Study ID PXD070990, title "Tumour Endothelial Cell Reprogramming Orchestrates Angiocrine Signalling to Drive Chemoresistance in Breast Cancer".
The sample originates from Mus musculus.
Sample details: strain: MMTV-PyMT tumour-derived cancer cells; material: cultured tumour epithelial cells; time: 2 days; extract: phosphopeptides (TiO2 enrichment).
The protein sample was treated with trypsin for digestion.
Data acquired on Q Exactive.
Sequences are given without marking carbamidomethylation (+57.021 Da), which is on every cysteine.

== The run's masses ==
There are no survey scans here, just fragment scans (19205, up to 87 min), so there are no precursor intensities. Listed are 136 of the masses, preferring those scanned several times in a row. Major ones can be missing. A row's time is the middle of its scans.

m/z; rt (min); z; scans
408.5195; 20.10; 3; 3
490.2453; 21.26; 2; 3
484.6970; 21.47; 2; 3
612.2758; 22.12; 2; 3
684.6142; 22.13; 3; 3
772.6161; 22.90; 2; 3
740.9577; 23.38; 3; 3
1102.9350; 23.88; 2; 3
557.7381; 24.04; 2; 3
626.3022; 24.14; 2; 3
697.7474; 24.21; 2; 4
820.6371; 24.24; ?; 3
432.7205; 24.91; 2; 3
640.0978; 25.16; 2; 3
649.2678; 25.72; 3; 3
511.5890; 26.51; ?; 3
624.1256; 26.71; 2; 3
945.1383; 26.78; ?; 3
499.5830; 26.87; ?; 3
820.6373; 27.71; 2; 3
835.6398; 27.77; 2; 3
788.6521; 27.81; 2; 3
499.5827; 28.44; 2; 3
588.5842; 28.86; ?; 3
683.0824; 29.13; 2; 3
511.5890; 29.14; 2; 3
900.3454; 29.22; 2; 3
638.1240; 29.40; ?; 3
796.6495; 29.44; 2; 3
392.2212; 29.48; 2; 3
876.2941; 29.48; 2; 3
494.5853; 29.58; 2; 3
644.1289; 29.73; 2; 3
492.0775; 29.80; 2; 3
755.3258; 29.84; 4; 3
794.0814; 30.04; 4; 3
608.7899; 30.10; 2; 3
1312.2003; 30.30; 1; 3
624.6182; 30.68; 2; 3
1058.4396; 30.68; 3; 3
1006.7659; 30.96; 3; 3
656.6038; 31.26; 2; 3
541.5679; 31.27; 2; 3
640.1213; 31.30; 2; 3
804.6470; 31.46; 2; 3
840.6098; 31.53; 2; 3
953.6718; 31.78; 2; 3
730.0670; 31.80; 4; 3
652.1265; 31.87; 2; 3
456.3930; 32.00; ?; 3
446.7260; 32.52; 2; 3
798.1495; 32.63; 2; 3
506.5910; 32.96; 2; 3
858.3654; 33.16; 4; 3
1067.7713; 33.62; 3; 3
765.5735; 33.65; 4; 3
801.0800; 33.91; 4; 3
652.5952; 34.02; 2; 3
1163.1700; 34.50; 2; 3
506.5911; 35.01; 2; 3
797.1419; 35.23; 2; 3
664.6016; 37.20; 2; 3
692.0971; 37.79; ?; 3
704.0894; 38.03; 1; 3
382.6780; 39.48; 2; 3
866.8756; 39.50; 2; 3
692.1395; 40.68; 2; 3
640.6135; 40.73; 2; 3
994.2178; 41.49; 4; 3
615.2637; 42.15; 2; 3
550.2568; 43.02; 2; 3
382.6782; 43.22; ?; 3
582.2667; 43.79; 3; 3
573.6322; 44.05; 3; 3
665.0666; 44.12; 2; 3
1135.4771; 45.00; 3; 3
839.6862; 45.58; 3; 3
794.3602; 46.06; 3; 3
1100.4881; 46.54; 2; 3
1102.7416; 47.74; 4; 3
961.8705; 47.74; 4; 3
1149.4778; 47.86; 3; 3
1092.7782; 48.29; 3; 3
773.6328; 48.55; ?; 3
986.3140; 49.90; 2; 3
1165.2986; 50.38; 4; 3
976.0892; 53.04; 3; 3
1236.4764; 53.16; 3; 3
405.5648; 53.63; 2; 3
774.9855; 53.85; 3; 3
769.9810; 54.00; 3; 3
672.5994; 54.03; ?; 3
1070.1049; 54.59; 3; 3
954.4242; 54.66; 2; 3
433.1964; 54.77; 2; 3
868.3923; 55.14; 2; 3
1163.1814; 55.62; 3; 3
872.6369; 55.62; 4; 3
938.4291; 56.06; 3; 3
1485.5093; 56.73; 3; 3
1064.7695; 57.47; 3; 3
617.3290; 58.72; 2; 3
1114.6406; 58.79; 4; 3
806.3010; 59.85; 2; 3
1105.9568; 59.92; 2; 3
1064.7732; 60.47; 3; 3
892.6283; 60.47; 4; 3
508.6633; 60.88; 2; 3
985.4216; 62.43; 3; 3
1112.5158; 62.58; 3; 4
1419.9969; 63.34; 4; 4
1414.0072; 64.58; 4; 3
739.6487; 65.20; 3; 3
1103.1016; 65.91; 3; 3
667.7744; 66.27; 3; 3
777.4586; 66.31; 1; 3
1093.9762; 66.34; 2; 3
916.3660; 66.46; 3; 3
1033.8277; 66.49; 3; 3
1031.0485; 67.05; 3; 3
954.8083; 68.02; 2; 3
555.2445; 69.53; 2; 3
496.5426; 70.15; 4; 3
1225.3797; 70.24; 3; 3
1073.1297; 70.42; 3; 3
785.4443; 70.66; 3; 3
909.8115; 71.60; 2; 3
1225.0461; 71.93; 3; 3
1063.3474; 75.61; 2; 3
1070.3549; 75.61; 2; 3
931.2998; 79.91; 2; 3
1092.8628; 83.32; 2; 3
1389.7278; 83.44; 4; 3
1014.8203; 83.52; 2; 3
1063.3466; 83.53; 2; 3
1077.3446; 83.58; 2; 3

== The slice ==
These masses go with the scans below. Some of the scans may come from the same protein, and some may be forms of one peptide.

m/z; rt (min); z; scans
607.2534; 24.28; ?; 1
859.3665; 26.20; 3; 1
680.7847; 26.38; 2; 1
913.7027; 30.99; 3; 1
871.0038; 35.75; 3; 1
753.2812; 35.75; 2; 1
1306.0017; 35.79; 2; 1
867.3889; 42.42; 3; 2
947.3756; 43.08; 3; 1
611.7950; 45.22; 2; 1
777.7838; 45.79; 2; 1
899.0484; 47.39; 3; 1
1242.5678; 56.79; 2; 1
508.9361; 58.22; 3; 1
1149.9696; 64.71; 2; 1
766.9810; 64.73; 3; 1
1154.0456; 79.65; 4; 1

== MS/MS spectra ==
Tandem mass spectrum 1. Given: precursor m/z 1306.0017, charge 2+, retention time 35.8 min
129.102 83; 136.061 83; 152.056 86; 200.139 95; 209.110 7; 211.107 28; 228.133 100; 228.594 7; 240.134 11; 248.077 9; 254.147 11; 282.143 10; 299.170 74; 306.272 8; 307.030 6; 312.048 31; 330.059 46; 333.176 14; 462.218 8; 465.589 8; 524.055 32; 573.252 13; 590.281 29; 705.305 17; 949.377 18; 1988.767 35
First choice: NLAKPGVTSTS(+79.97)DS(+79.97)EDEDDQEGEK
ID confidence: 25%
Not ruled out: NLAKPGVTS(+79.97)TSDS(+79.97)EDEDDQEGEK 15%; NLAKPGVTS(+79.97)TS(+79.97)DSEDEDDQEGEK 10%; NLAKPGVTST(+79.97)SDS(+79.97)EDEDDQEGEK 10%
Fragment ions (top candidate):
129.102 83 y1-H2O+; 136.061 83 n/a; 152.056 86 n/a; 200.139 95 a2+; 209.110 7 n/a; 211.107 28 b2-NH3+; 228.133 100 b2+; 228.594 7 n/a; 240.134 11 n/a; 248.077 9 n/a; 254.147 11 n/a; 282.143 10 b3-NH3+; 299.170 74 b3+; 306.272 8 n/a; 307.030 6 n/a; 312.048 31 n/a; 330.059 46 n/a; 333.176 14 y3+; 462.218 8 y4+; 465.589 8 n/a; 524.055 32 n/a; 573.252 13 y5-NH3+; 590.281 29 y5+; 705.305 17 y6+; 949.377 18 y8+; 1988.767 35 n/a

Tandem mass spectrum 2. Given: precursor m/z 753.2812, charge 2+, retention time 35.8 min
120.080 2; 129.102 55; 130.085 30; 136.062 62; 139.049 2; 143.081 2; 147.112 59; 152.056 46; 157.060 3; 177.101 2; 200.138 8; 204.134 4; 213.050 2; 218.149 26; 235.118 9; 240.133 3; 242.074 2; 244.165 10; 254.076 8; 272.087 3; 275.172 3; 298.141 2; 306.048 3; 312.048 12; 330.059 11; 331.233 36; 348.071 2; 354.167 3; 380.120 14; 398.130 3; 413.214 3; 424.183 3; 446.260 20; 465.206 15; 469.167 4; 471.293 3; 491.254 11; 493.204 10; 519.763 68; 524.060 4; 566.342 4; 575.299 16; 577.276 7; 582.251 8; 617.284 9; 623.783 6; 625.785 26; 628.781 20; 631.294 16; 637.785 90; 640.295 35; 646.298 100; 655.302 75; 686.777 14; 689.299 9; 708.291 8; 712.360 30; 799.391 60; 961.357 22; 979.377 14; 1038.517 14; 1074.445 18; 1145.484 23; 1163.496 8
First choice: S(+79.97)SDGS(+79.97)LSHEDLAK
ID confidence: 55%
Not ruled out: SS(+79.97)DGS(+79.97)LSHEDLAK 45%
Fragment ions (top candidate):
120.080 2 n/a; 129.102 55 y1-H2O+; 130.085 30 y1-NH3+; 136.062 62 n/a; 139.049 2 n/a; 143.081 2 n/a; 147.112 59 y1+; 152.056 46 n/a; 157.060 3 b2-H3PO4+; 177.101 2 n/a; 200.138 8 y2-H2O+; 204.134 4 n/a; 213.050 2 n/a; 218.149 26 y2+; 235.118 9 n/a; 240.133 3 n/a; 242.074 2 n/a; 244.165 10 n/a; 254.076 8 n/a; 272.087 3 b3-H3PO4+; 275.172 3 n/a; 298.141 2 n/a; 306.048 3 n/a; 312.048 12 n/a; 330.059 11 n/a; 331.233 36 y3+; 348.071 2 n/a; 354.167 3 n/a; 380.120 14 n/a; 398.130 3 n/a; 413.214 3 n/a; 424.183 3 n/a; 446.260 20 y4+; 465.206 15 n/a; 469.167 4 SHED internal; 471.293 3 n/a; 491.254 11 y9-H3PO4++; 493.204 10 n/a; 519.763 68 y10-H3PO4++; 524.060 4 n/a; 566.342 4 n/a; 575.299 16 y5+; 577.276 7 y11-H3PO4++; 582.251 8 n/a; 617.284 9 n/a; 623.783 6 n/a; 625.785 26 n/a; 628.781 20 n/a; 631.294 16 n/a; 637.785 90 n/a; 640.295 35 n/a; 646.298 100 n/a; 655.302 75 n/a; 686.777 14 n/a; 689.299 9 n/a; 708.291 8 n/a; 712.360 30 y6+; 799.391 60 y7+; 961.357 22 n/a; 979.377 14 n/a; 1038.517 14 y10-H3PO4+; 1074.445 18 n/a; 1145.484 23 n/a; 1163.496 8 n/a

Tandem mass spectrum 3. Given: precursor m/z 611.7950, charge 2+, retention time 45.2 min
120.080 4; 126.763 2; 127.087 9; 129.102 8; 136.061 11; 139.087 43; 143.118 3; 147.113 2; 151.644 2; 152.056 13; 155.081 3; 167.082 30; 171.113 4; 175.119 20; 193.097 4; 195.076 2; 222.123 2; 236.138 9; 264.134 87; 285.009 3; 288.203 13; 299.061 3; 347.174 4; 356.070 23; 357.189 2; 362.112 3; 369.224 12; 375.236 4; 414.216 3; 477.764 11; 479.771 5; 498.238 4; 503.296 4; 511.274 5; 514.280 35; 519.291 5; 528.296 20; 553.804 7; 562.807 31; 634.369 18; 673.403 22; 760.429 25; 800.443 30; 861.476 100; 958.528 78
First choice: S(+79.97)PPTSGLQSLR
ID confidence: 99%
Fragment ions:
120.080 4 n/a; 126.763 2 n/a; 127.087 9 n/a; 129.102 8 n/a; 136.061 11 n/a; 139.087 43 n/a; 143.118 3 GL-CO internal; 147.113 2 n/a; 151.644 2 n/a; 152.056 13 n/a; 155.081 3 n/a; 167.082 30 b2-H3PO4+; 171.113 4 GL internal; 175.119 20 y1+; 193.097 4 n/a; 195.076 2 n/a; 222.123 2 n/a; 236.138 9 n/a; 264.134 87 b3-H3PO4+; 285.009 3 n/a; 288.203 13 y2+; 299.061 3 n/a; 347.174 4 n/a; 356.070 23 n/a; 357.189 2 n/a; 362.112 3 b3+; 369.224 12 n/a; 375.236 4 y3+; 414.216 3 n/a; 477.764 11 n/a; 479.771 5 y9++; 498.238 4 n/a; 503.296 4 y4+; 511.274 5 n/a; 514.280 35 n/a; 519.291 5 y10-H2O++; 528.296 20 y10++; 553.804 7 n/a; 562.807 31 parent-H3PO4++; 634.369 18 n/a; 673.403 22 y6+; 760.429 25 y7+; 800.443 30 n/a; 861.476 100 y8+; 958.528 78 y9+

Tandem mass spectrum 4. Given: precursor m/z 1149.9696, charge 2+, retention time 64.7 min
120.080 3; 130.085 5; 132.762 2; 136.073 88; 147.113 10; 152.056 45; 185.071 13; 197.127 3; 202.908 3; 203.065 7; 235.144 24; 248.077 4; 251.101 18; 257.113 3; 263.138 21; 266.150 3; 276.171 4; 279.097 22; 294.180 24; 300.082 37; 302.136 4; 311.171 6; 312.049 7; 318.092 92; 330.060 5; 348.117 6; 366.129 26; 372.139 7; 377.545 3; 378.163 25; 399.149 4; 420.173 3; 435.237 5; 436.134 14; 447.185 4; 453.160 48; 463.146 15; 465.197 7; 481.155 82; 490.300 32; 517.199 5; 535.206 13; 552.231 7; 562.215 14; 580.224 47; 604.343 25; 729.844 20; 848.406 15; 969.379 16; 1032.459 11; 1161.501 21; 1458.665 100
First choice: DSDYVYPSLES(+79.97)DEDNPVFK
ID confidence: 90%
Not ruled out: DSDYVYPS(+79.97)LESDEDNPVFK 5%
Fragment ions (top candidate):
120.080 3 Imm-F; 130.085 5 y1-NH3+; 132.762 2 n/a; 136.073 88 n/a; 147.113 10 y1+; 152.056 45 n/a; 185.071 13 n/a; 197.127 3 PV internal; 202.908 3 n/a; 203.065 7 b2+; 235.144 24 YV-CO internal; 248.077 4 n/a; 251.101 18 DY-CO internal; 257.113 3 n/a; 263.138 21 YV internal; 266.150 3 n/a; 276.171 4 y2-H2O+; 279.097 22 DY internal; 294.180 24 y2+; 300.082 37 b3-H2O+; 302.136 4 n/a; 311.171 6 NPV internal; 312.049 7 n/a; 318.092 92 b3+; 330.060 5 n/a; 348.117 6 SDY-H2O internal; 366.129 26 SDY internal; 372.139 7 n/a; 377.545 3 n/a; 378.163 25 DYV internal; 399.149 4 n/a; 420.173 3 n/a; 435.237 5 n/a; 436.134 14 n/a; 447.185 4 n/a; 453.160 48 a4+; 463.146 15 b4-H2O+; 465.197 7 SDYV internal; 481.155 82 b4+; 490.300 32 y4+; 517.199 5 n/a; 535.206 13 n/a; 552.231 7 a5+; 562.215 14 b5-H2O+; 580.224 47 b5+; 604.343 25 y5+; 729.844 20 y13-H3PO4++; 848.406 15 y7+; 969.379 16 n/a; 1032.459 11 y9-H3PO4+; 1161.501 21 y10-H3PO4+; 1458.665 100 y13-H3PO4+

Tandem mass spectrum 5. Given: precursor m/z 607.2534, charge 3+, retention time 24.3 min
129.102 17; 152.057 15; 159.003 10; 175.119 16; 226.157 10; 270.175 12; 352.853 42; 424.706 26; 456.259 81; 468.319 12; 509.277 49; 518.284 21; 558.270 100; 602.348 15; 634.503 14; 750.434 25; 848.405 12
First choice: no confident match

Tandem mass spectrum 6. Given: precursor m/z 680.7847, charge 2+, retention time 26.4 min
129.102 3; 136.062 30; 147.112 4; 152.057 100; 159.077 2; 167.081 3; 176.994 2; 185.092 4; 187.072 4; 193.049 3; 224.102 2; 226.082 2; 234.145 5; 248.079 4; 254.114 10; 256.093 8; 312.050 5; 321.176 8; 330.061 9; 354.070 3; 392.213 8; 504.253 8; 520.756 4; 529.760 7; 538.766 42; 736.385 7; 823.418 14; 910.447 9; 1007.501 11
First choice: DAS(+79.97)PSSSSAVASSK
ID confidence: 99%
Fragment ions:
129.102 3 y1-H2O+; 136.062 30 n/a; 147.112 4 y1+; 152.057 100 n/a; 159.077 2 a2+; 167.081 3 PS-H2O internal; 176.994 2 n/a; 185.092 4 PS internal; 187.072 4 b2+; 193.049 3 n/a; 224.102 2 n/a; 226.082 2 n/a; 234.145 5 y2+; 248.079 4 n/a; 254.114 10 n/a; 256.093 8 b3-H3PO4+; 312.050 5 n/a; 321.176 8 y3+; 330.061 9 n/a; 354.070 3 b3+; 392.213 8 y4+; 504.253 8 y11++; 520.756 4 n/a; 529.760 7 n/a; 538.766 42 y12-H3PO4++; 736.385 7 y8+; 823.418 14 y9+; 910.447 9 y10+; 1007.501 11 y11+

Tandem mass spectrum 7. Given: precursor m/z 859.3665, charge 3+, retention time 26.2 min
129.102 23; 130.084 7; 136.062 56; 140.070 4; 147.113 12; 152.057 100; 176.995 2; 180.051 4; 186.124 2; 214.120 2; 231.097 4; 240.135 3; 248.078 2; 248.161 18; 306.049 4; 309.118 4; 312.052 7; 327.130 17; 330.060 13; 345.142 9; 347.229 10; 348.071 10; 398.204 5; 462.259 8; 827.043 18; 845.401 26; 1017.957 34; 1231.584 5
First choice: ETNVSKEDTDQEEKAS(+79.97)NEDVTK
ID confidence: 85%
Fragment ions:
129.102 23 y1-H2O+; 130.084 7 y1-NH3+; 136.062 56 n/a; 140.070 4 n/a; 147.113 12 y1+; 152.057 100 n/a; 176.995 2 n/a; 180.051 4 n/a; 186.124 2 n/a; 214.120 2 n/a; 231.097 4 b2+; 240.135 3 n/a; 248.078 2 n/a; 248.161 18 y2+; 306.049 4 n/a; 309.118 4 n/a; 312.052 7 n/a; 327.130 17 b3-H2O+; 330.060 13 n/a; 345.142 9 b3+; 347.229 10 y3+; 348.071 10 n/a; 398.204 5 n/a; 462.259 8 y4+; 827.043 18 n/a; 845.401 26 y8-H3PO4+; 1017.957 34 y18-H3PO4++; 1231.584 5 y11-H3PO4+

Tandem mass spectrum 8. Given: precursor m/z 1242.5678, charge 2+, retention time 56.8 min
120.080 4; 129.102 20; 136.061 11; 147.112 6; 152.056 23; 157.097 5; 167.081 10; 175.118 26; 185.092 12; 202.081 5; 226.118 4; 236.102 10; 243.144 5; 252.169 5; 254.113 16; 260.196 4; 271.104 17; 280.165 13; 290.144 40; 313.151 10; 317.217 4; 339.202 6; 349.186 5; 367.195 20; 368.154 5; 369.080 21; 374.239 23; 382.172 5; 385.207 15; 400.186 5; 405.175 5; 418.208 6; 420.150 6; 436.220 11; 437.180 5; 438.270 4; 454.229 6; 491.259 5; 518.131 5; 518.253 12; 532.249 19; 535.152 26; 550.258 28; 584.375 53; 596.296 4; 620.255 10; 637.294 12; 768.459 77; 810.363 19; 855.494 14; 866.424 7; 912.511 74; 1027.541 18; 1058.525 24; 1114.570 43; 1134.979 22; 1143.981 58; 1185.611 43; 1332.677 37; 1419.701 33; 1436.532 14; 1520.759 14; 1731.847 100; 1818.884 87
First choice: NSS(+79.97)PSISPNTSFASDGSPSPLGGIK
ID confidence: 95%
Fragment ions:
120.080 4 Imm-F; 129.102 20 y1-H2O+; 136.061 11 n/a; 147.112 6 y1+; 152.056 23 n/a; 157.097 5 PS-CO internal; 167.081 10 PS-H2O internal; 175.118 26 n/a; 185.092 12 PS internal; 202.081 5 b2+; 226.118 4 n/a; 236.102 10 n/a; 243.144 5 n/a; 252.169 5 n/a; 254.113 16 n/a; 260.196 4 y2+; 271.104 17 b3-H3PO4+; 280.165 13 n/a; 290.144 40 n/a; 313.151 10 PNT internal; 317.217 4 y3+; 339.202 6 n/a; 349.186 5 n/a; 367.195 20 n/a; 368.154 5 b4-H3PO4+; 369.080 21 b3+; 374.239 23 y4+; 382.172 5 n/a; 385.207 15 PSIS internal; 400.186 5 n/a; 405.175 5 n/a; 418.208 6 n/a; 420.150 6 n/a; 436.220 11 n/a; 437.180 5 n/a; 438.270 4 PLGGI internal; 454.229 6 n/a; 491.259 5 n/a; 518.131 5 n/a; 518.253 12 n/a; 532.249 19 n/a; 535.152 26 b5-H2O+; 550.258 28 n/a; 584.375 53 y6+; 596.296 4 n/a; 620.255 10 n/a; 637.294 12 n/a; 768.459 77 y8+; 810.363 19 n/a; 855.494 14 y9+; 866.424 7 y18++; 912.511 74 y10+; 1027.541 18 y11+; 1058.525 24 y22++; 1114.570 43 y12+; 1134.979 22 n/a; 1143.981 58 n/a; 1185.611 43 y13+; 1332.677 37 y14+; 1419.701 33 y15+; 1436.532 14 n/a; 1520.759 14 y16+; 1731.847 100 y18+; 1818.884 87 y19+

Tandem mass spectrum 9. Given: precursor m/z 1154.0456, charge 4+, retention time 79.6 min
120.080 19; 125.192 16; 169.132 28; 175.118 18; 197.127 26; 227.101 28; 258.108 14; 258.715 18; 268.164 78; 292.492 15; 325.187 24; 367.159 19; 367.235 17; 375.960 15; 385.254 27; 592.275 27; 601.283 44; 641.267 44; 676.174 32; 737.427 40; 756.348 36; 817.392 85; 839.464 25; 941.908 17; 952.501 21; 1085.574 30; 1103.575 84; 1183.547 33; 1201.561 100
First choice: none found

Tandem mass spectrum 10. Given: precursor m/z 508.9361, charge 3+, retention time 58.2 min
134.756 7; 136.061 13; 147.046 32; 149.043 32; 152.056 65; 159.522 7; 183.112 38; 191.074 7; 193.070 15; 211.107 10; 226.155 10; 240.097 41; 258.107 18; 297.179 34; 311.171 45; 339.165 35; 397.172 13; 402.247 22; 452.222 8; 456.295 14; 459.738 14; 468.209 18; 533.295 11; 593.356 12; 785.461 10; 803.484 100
First choice: AS(+79.97)LADALPLHIAPR
ID confidence: 60%
Fragment ions:
134.756 7 n/a; 136.061 13 n/a; 147.046 32 n/a; 149.043 32 n/a; 152.056 65 n/a; 159.522 7 n/a; 183.112 38 n/a; 191.074 7 n/a; 193.070 15 n/a; 211.107 10 n/a; 226.155 10 n/a; 240.097 41 n/a; 258.107 18 ADA internal; 297.179 34 y5++; 311.171 45 n/a; 339.165 35 n/a; 397.172 13 n/a; 402.247 22 y7++; 452.222 8 n/a; 456.295 14 y4+; 459.738 14 n/a; 468.209 18 n/a; 533.295 11 n/a; 593.356 12 y5+; 785.461 10 n/a; 803.484 100 y7+

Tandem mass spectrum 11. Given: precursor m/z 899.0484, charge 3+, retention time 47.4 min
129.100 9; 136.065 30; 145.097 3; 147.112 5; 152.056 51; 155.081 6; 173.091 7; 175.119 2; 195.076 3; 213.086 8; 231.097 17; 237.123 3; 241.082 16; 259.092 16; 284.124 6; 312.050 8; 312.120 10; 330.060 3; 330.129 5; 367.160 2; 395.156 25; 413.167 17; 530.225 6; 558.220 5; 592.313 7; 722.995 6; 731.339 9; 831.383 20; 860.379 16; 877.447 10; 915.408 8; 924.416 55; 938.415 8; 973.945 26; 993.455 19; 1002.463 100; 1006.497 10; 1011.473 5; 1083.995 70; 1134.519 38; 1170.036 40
First choice: EEATYGVWAERDS(+79.97)DEERPSFGGK
ID confidence: 99%
Fragment ions:
129.100 9 n/a; 136.065 30 n/a; 145.097 3 AT-CO internal; 147.112 5 y1+; 152.056 51 n/a; 155.081 6 AT-H2O internal; 173.091 7 AT internal; 175.119 2 n/a; 195.076 3 n/a; 213.086 8 n/a; 231.097 17 a2+; 237.123 3 n/a; 241.082 16 b2-H2O+; 259.092 16 b2+; 284.124 6 n/a; 312.050 8 n/a; 312.120 10 b3-H2O+; 330.060 3 n/a; 330.129 5 b3+; 367.160 2 n/a; 395.156 25 n/a; 413.167 17 b4-H2O+; 530.225 6 n/a; 558.220 5 n/a; 592.313 7 y6+; 722.995 6 n/a; 731.339 9 y13-H3PO4++; 831.383 20 y15-H3PO4++; 860.379 16 n/a; 877.447 10 y8+; 915.408 8 n/a; 924.416 55 y16-H3PO4++; 938.415 8 n/a; 973.945 26 y17-H3PO4++; 993.455 19 n/a; 1002.463 100 y18-H3PO4++; 1006.497 10 y9+; 1011.473 5 n/a; 1083.995 70 y19-H3PO4++; 1134.519 38 y20-H3PO4++; 1170.036 40 y21-H3PO4++

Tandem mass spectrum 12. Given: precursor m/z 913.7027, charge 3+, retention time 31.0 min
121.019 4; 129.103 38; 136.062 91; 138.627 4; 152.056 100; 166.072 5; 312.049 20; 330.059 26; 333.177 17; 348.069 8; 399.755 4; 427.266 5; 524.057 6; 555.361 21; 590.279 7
First choice: KNLAKPGVTSTS(+79.97)DS(+79.97)EDEDDQEGEK
ID confidence: 10%
Not ruled out: KNLAKPGVTS(+79.97)TSDS(+79.97)EDEDDQEGEK 10%; KNLAKPGVTS(+79.97)TS(+79.97)DSEDEDDQEGEK 10%
Fragment ions (top candidate):
121.019 4 n/a; 129.103 38 y1-H2O+; 136.062 91 n/a; 138.627 4 n/a; 152.056 100 n/a; 166.072 5 n/a; 312.049 20 n/a; 330.059 26 n/a; 333.177 17 y3+; 348.069 8 n/a; 399.755 4 n/a; 427.266 5 b4+; 524.057 6 n/a; 555.361 21 b5+; 590.279 7 y5+

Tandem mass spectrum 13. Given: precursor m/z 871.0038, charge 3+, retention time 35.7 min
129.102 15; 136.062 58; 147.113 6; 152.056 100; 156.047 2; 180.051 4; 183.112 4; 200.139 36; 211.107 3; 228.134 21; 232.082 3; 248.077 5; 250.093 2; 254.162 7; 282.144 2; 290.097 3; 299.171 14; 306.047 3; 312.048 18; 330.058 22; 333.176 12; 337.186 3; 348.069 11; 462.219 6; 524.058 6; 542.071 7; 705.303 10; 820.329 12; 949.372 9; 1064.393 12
First choice: NLAKPGVTS(+79.97)TS(+79.97)DSEDEDDQEGEK
ID confidence: 15%
Not ruled out: NLAKPGVTSTS(+79.97)DS(+79.97)EDEDDQEGEK 15%; NLAKPGVTS(+79.97)TSDS(+79.97)EDEDDQEGEK 10%; NLAKPGVT(+79.97)STS(+79.97)DSEDEDDQEGEK 10%
Fragment ions (top candidate):
129.102 15 y1-H2O+; 136.062 58 n/a; 147.113 6 y1+; 152.056 100 n/a; 156.047 2 n/a; 180.051 4 n/a; 183.112 4 n/a; 200.139 36 a2+; 211.107 3 b2-NH3+; 228.134 21 b2+; 232.082 3 n/a; 248.077 5 n/a; 250.093 2 n/a; 254.162 7 n/a; 282.144 2 b3-NH3+; 290.097 3 n/a; 299.171 14 b3+; 306.047 3 n/a; 312.048 18 n/a; 330.058 22 n/a; 333.176 12 y3+; 337.186 3 n/a; 348.069 11 n/a; 462.219 6 y4+; 524.058 6 n/a; 542.071 7 n/a; 705.303 10 y6+; 820.329 12 y7+; 949.372 9 y8+; 1064.393 12 y9+

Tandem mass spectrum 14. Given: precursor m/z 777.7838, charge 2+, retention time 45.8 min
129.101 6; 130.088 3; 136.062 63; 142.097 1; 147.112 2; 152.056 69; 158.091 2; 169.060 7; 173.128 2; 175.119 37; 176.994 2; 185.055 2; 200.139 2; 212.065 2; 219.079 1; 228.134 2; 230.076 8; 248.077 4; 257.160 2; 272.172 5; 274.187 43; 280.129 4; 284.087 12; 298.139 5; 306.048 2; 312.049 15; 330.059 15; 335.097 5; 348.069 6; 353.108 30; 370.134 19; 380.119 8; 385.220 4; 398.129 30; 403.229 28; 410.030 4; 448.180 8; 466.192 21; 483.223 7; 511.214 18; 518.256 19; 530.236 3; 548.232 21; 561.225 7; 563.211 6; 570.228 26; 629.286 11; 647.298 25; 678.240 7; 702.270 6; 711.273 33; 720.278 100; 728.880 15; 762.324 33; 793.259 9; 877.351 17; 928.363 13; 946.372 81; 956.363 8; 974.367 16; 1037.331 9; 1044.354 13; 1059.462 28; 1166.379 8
First choice: (-17.03)-QGDNIS(+79.97)DDEDEVR
ID confidence: 99%
Fragment ions:
129.101 6 n/a; 130.088 3 n/a; 136.062 63 n/a; 142.097 1 n/a; 147.112 2 n/a; 152.056 69 n/a; 158.091 2 y1-NH3+; 169.060 7 b2+; 173.128 2 n/a; 175.119 37 y1+; 176.994 2 n/a; 185.055 2 n/a; 200.139 2 NI-CO internal; 212.065 2 n/a; 219.079 1 n/a; 228.134 2 NI internal; 230.076 8 DN internal; 248.077 4 n/a; 257.160 2 y2-NH3+; 272.172 5 n/a; 274.187 43 y2+; 280.129 4 n/a; 284.087 12 b3+; 298.139 5 n/a; 306.048 2 n/a; 312.049 15 n/a; 330.059 15 n/a; 335.097 5 n/a; 348.069 6 n/a; 353.108 30 n/a; 370.134 19 a4+; 380.119 8 b4-H2O+; 385.220 4 y3-H2O+; 398.129 30 b4+; 403.229 28 y3+; 410.030 4 n/a; 448.180 8 n/a; 466.192 21 n/a; 483.223 7 a5+; 511.214 18 b5+; 518.256 19 y4+; 530.236 3 y9-H3PO4++; 548.232 21 n/a; 561.225 7 n/a; 563.211 6 n/a; 570.228 26 n/a; 629.286 11 y5-H2O+; 647.298 25 y5+; 678.240 7 n/a; 702.270 6 n/a; 711.273 33 n/a; 720.278 100 n/a; 728.880 15 n/a; 762.324 33 y6+; 793.259 9 n/a; 877.351 17 y7+; 928.363 13 n/a; 946.372 81 y8-H3PO4+; 956.363 8 n/a; 974.367 16 n/a; 1037.331 9 n/a; 1044.354 13 y8+; 1059.462 28 y9-H3PO4+; 1166.379 8 n/a

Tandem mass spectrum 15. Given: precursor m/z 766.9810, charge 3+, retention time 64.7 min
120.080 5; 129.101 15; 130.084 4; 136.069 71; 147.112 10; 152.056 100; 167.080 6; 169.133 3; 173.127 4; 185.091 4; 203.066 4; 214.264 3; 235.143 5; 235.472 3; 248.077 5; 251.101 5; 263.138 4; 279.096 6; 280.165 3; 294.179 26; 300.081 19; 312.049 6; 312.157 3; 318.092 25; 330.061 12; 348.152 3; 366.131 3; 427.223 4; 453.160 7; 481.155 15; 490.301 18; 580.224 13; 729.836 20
The same neutral mass as scan 4, in a different charge state and at about the same time. Recurring here: scan 4's b2+, b3+, b4+, b5+, y1+, y2+ and y4+.
First choice: DSDYVYPSLES(+79.97)DEDNPVFK
ID confidence: 60%
Not ruled out: DSDYVYPS(+79.97)LESDEDNPVFK 25%
Fragment ions (top candidate):
120.080 5 Imm-F; 129.101 15 y1-H2O+; 130.084 4 y1-NH3+; 136.069 71 n/a; 147.112 10 y1+; 152.056 100 n/a; 167.080 6 n/a; 169.133 3 n/a; 173.127 4 n/a; 185.091 4 n/a; 203.066 4 b2+; 214.264 3 n/a; 235.143 5 n/a; 235.472 3 n/a; 248.077 5 n/a; 251.101 5 n/a; 263.138 4 n/a; 279.096 6 n/a; 280.165 3 n/a; 294.179 26 y2+; 300.081 19 b3-H2O+; 312.049 6 n/a; 312.157 3 n/a; 318.092 25 b3+; 330.061 12 n/a; 348.152 3 YPS internal; 366.131 3 SDY internal; 427.223 4 n/a; 453.160 7 a4+; 481.155 15 b4+; 490.301 18 y4+; 580.224 13 b5+; 729.836 20 y13-H3PO4++

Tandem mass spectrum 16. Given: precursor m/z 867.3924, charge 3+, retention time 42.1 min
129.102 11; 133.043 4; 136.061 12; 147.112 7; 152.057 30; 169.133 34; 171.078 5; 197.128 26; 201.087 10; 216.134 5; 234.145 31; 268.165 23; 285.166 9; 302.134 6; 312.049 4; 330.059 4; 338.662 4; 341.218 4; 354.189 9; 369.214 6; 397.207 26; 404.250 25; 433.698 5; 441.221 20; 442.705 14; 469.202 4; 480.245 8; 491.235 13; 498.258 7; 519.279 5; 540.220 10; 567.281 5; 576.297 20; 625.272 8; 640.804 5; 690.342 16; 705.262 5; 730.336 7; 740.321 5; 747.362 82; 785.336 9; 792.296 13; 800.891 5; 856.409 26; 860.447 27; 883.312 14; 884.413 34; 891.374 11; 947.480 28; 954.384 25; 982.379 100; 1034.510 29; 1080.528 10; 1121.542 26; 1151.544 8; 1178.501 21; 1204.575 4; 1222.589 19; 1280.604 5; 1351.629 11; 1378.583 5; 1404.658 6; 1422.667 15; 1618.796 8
First choice: RQSS(+79.97)PSCVPVAETSSSIGNGDGISK
ID confidence: 60%
Not ruled out: RQS(+79.97)SPSCVPVAETSSSIGNGDGISK 35%
Fragment ions (top candidate):
129.102 11 y1-H2O+; 133.043 4 Imm-C(cam); 136.061 12 n/a; 147.112 7 y1+; 152.057 30 n/a; 169.133 34 VP-CO internal; 171.078 5 n/a; 197.128 26 VP internal; 201.087 10 AE internal; 216.134 5 y2-H2O+; 234.145 31 y2+; 268.165 23 PVA internal; 285.166 9 b2+; 302.134 6 AET internal; 312.049 4 n/a; 330.059 4 n/a; 338.662 4 n/a; 341.218 4 n/a; 354.189 9 b3-H2O+; 369.214 6 n/a; 397.207 26 PVAE internal; 404.250 25 y4+; 433.698 5 n/a; 441.221 20 b4-H3PO4+; 442.705 14 b8-H3PO4++; 469.202 4 n/a; 480.245 8 n/a; 491.235 13 b9-H3PO4++; 498.258 7 PVAET internal; 519.279 5 y5+; 540.220 10 b9++; 567.281 5 n/a; 576.297 20 y6+; 625.272 8 b11++; 640.804 5 b12-H3PO4++; 690.342 16 y7+; 705.262 5 n/a; 730.336 7 y8-NH3+; 740.321 5 b13++; 747.362 82 y8+; 785.336 9 b7-H3PO4+; 792.296 13 n/a; 800.891 5 y17-H2O++; 856.409 26 n/a; 860.447 27 y9+; 883.312 14 b7+; 884.413 34 n/a; 891.374 11 n/a; 947.480 28 y10+; 954.384 25 a8+; 982.379 100 b8+; 1034.510 29 y11+; 1080.528 10 b10-H3PO4+; 1121.542 26 y12+; 1151.544 8 n/a; 1178.501 21 b10+; 1204.575 4 y13-H2O+; 1222.589 19 y13+; 1280.604 5 b12-H3PO4+; 1351.629 11 y14+; 1378.583 5 b12+; 1404.658 6 y15-H2O+; 1422.667 15 y15+; 1618.796 8 y17+

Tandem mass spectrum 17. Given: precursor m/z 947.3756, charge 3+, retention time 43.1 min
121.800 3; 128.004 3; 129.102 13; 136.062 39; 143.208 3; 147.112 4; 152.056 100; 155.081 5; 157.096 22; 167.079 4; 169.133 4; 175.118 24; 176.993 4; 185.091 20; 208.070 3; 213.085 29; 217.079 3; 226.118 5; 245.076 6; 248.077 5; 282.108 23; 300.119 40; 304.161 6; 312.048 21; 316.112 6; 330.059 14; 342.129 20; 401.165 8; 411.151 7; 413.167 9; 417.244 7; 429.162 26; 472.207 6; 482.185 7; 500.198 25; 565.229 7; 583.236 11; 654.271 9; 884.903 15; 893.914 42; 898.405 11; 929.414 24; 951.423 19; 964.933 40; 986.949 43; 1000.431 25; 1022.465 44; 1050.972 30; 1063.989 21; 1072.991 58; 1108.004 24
First choice: SPDEATAADQES(+79.97)EDDLSAS(+79.97)RTSLER
ID confidence: 15%
Not ruled out: SPDEATAADQESEDDLS(+79.97)AS(+79.97)RTSLER 15%; SPDEATAADQESEDDLSAS(+79.97)RTS(+79.97)LER 10%; SPDEATAADQES(+79.97)EDDLS(+79.97)ASRTSLER 10%
Fragment ions (top candidate):
121.800 3 n/a; 128.004 3 n/a; 129.102 13 n/a; 136.062 39 n/a; 143.208 3 n/a; 147.112 4 n/a; 152.056 100 n/a; 155.081 5 n/a; 157.096 22 a2+; 167.079 4 b2-H2O+; 169.133 4 n/a; 175.118 24 y1+; 176.993 4 n/a; 185.091 20 b2+; 208.070 3 n/a; 213.085 29 n/a; 217.079 3 n/a; 226.118 5 n/a; 245.076 6 n/a; 248.077 5 n/a; 282.108 23 b3-H2O+; 300.119 40 b3+; 304.161 6 y2+; 312.048 21 n/a; 316.112 6 DEA internal; 330.059 14 n/a; 342.129 20 PDE internal; 401.165 8 a4+; 411.151 7 b4-H2O+; 413.167 9 PDEA internal; 417.244 7 y3+; 429.162 26 b4+; 472.207 6 n/a; 482.185 7 b5-H2O+; 500.198 25 b5+; 565.229 7 n/a; 583.236 11 b6-H2O+; 654.271 9 b7-H2O+; 884.903 15 n/a; 893.914 42 n/a; 898.405 11 n/a; 929.414 24 n/a; 951.423 19 n/a; 964.933 40 n/a; 986.949 43 n/a; 1000.431 25 n/a; 1022.465 44 n/a; 1050.972 30 n/a; 1063.989 21 n/a; 1072.991 58 n/a; 1108.004 24 n/a

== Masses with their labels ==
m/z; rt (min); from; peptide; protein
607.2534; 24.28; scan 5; unknown; -
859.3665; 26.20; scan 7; ETNVSKEDTDQEEKAS(+79.97)NEDVTK; Psip1
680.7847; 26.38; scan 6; DAS(+79.97)PSSSSAVASSK; Pphln1
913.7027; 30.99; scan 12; KNLAKPGVTSTS(+79.97)DS(+79.97)EDEDDQEGEK (only a guess); Psip1, if the peptide is right
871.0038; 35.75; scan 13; NLAKPGVTS(+79.97)TS(+79.97)DSEDEDDQEGEK (only a guess); Psip1, if the peptide is right
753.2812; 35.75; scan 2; S(+79.97)SDGS(+79.97)LSHEDLAK (site uncertain); Ppfia1
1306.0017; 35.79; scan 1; NLAKPGVTSTS(+79.97)DS(+79.97)EDEDDQEGEK (only a guess); Psip1, if the peptide is right
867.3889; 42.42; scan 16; RQSS(+79.97)PSCVPVAETSSSIGNGDGISK (site uncertain); Map4k5
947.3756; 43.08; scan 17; SPDEATAADQES(+79.97)EDDLSAS(+79.97)RTSLER (only a guess); Farp1, if the peptide is right
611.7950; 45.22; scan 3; S(+79.97)PPTSGLQSLR; Fosl2
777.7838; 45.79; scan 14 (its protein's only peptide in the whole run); (-17.03)-QGDNIS(+79.97)DDEDEVR; Stx4 (rests on one peptide)
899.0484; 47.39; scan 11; EEATYGVWAERDS(+79.97)DEERPSFGGK; Tfip11
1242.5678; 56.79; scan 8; NSS(+79.97)PSISPNTSFASDGSPSPLGGIK; Xrn2
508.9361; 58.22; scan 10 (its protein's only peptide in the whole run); AS(+79.97)LADALPLHIAPR (uncertain); Znrf1, if the peptide is right (rests on one peptide)
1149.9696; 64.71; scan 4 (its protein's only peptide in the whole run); DSDYVYPSLES(+79.97)DEDNPVFK (site uncertain); Phf2 (rests on one peptide)
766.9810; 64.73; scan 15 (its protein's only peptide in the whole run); DSDYVYPSLES(+79.97)DEDNPVFK (site uncertain); Phf2 (rests on one peptide)
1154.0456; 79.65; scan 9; unknown; -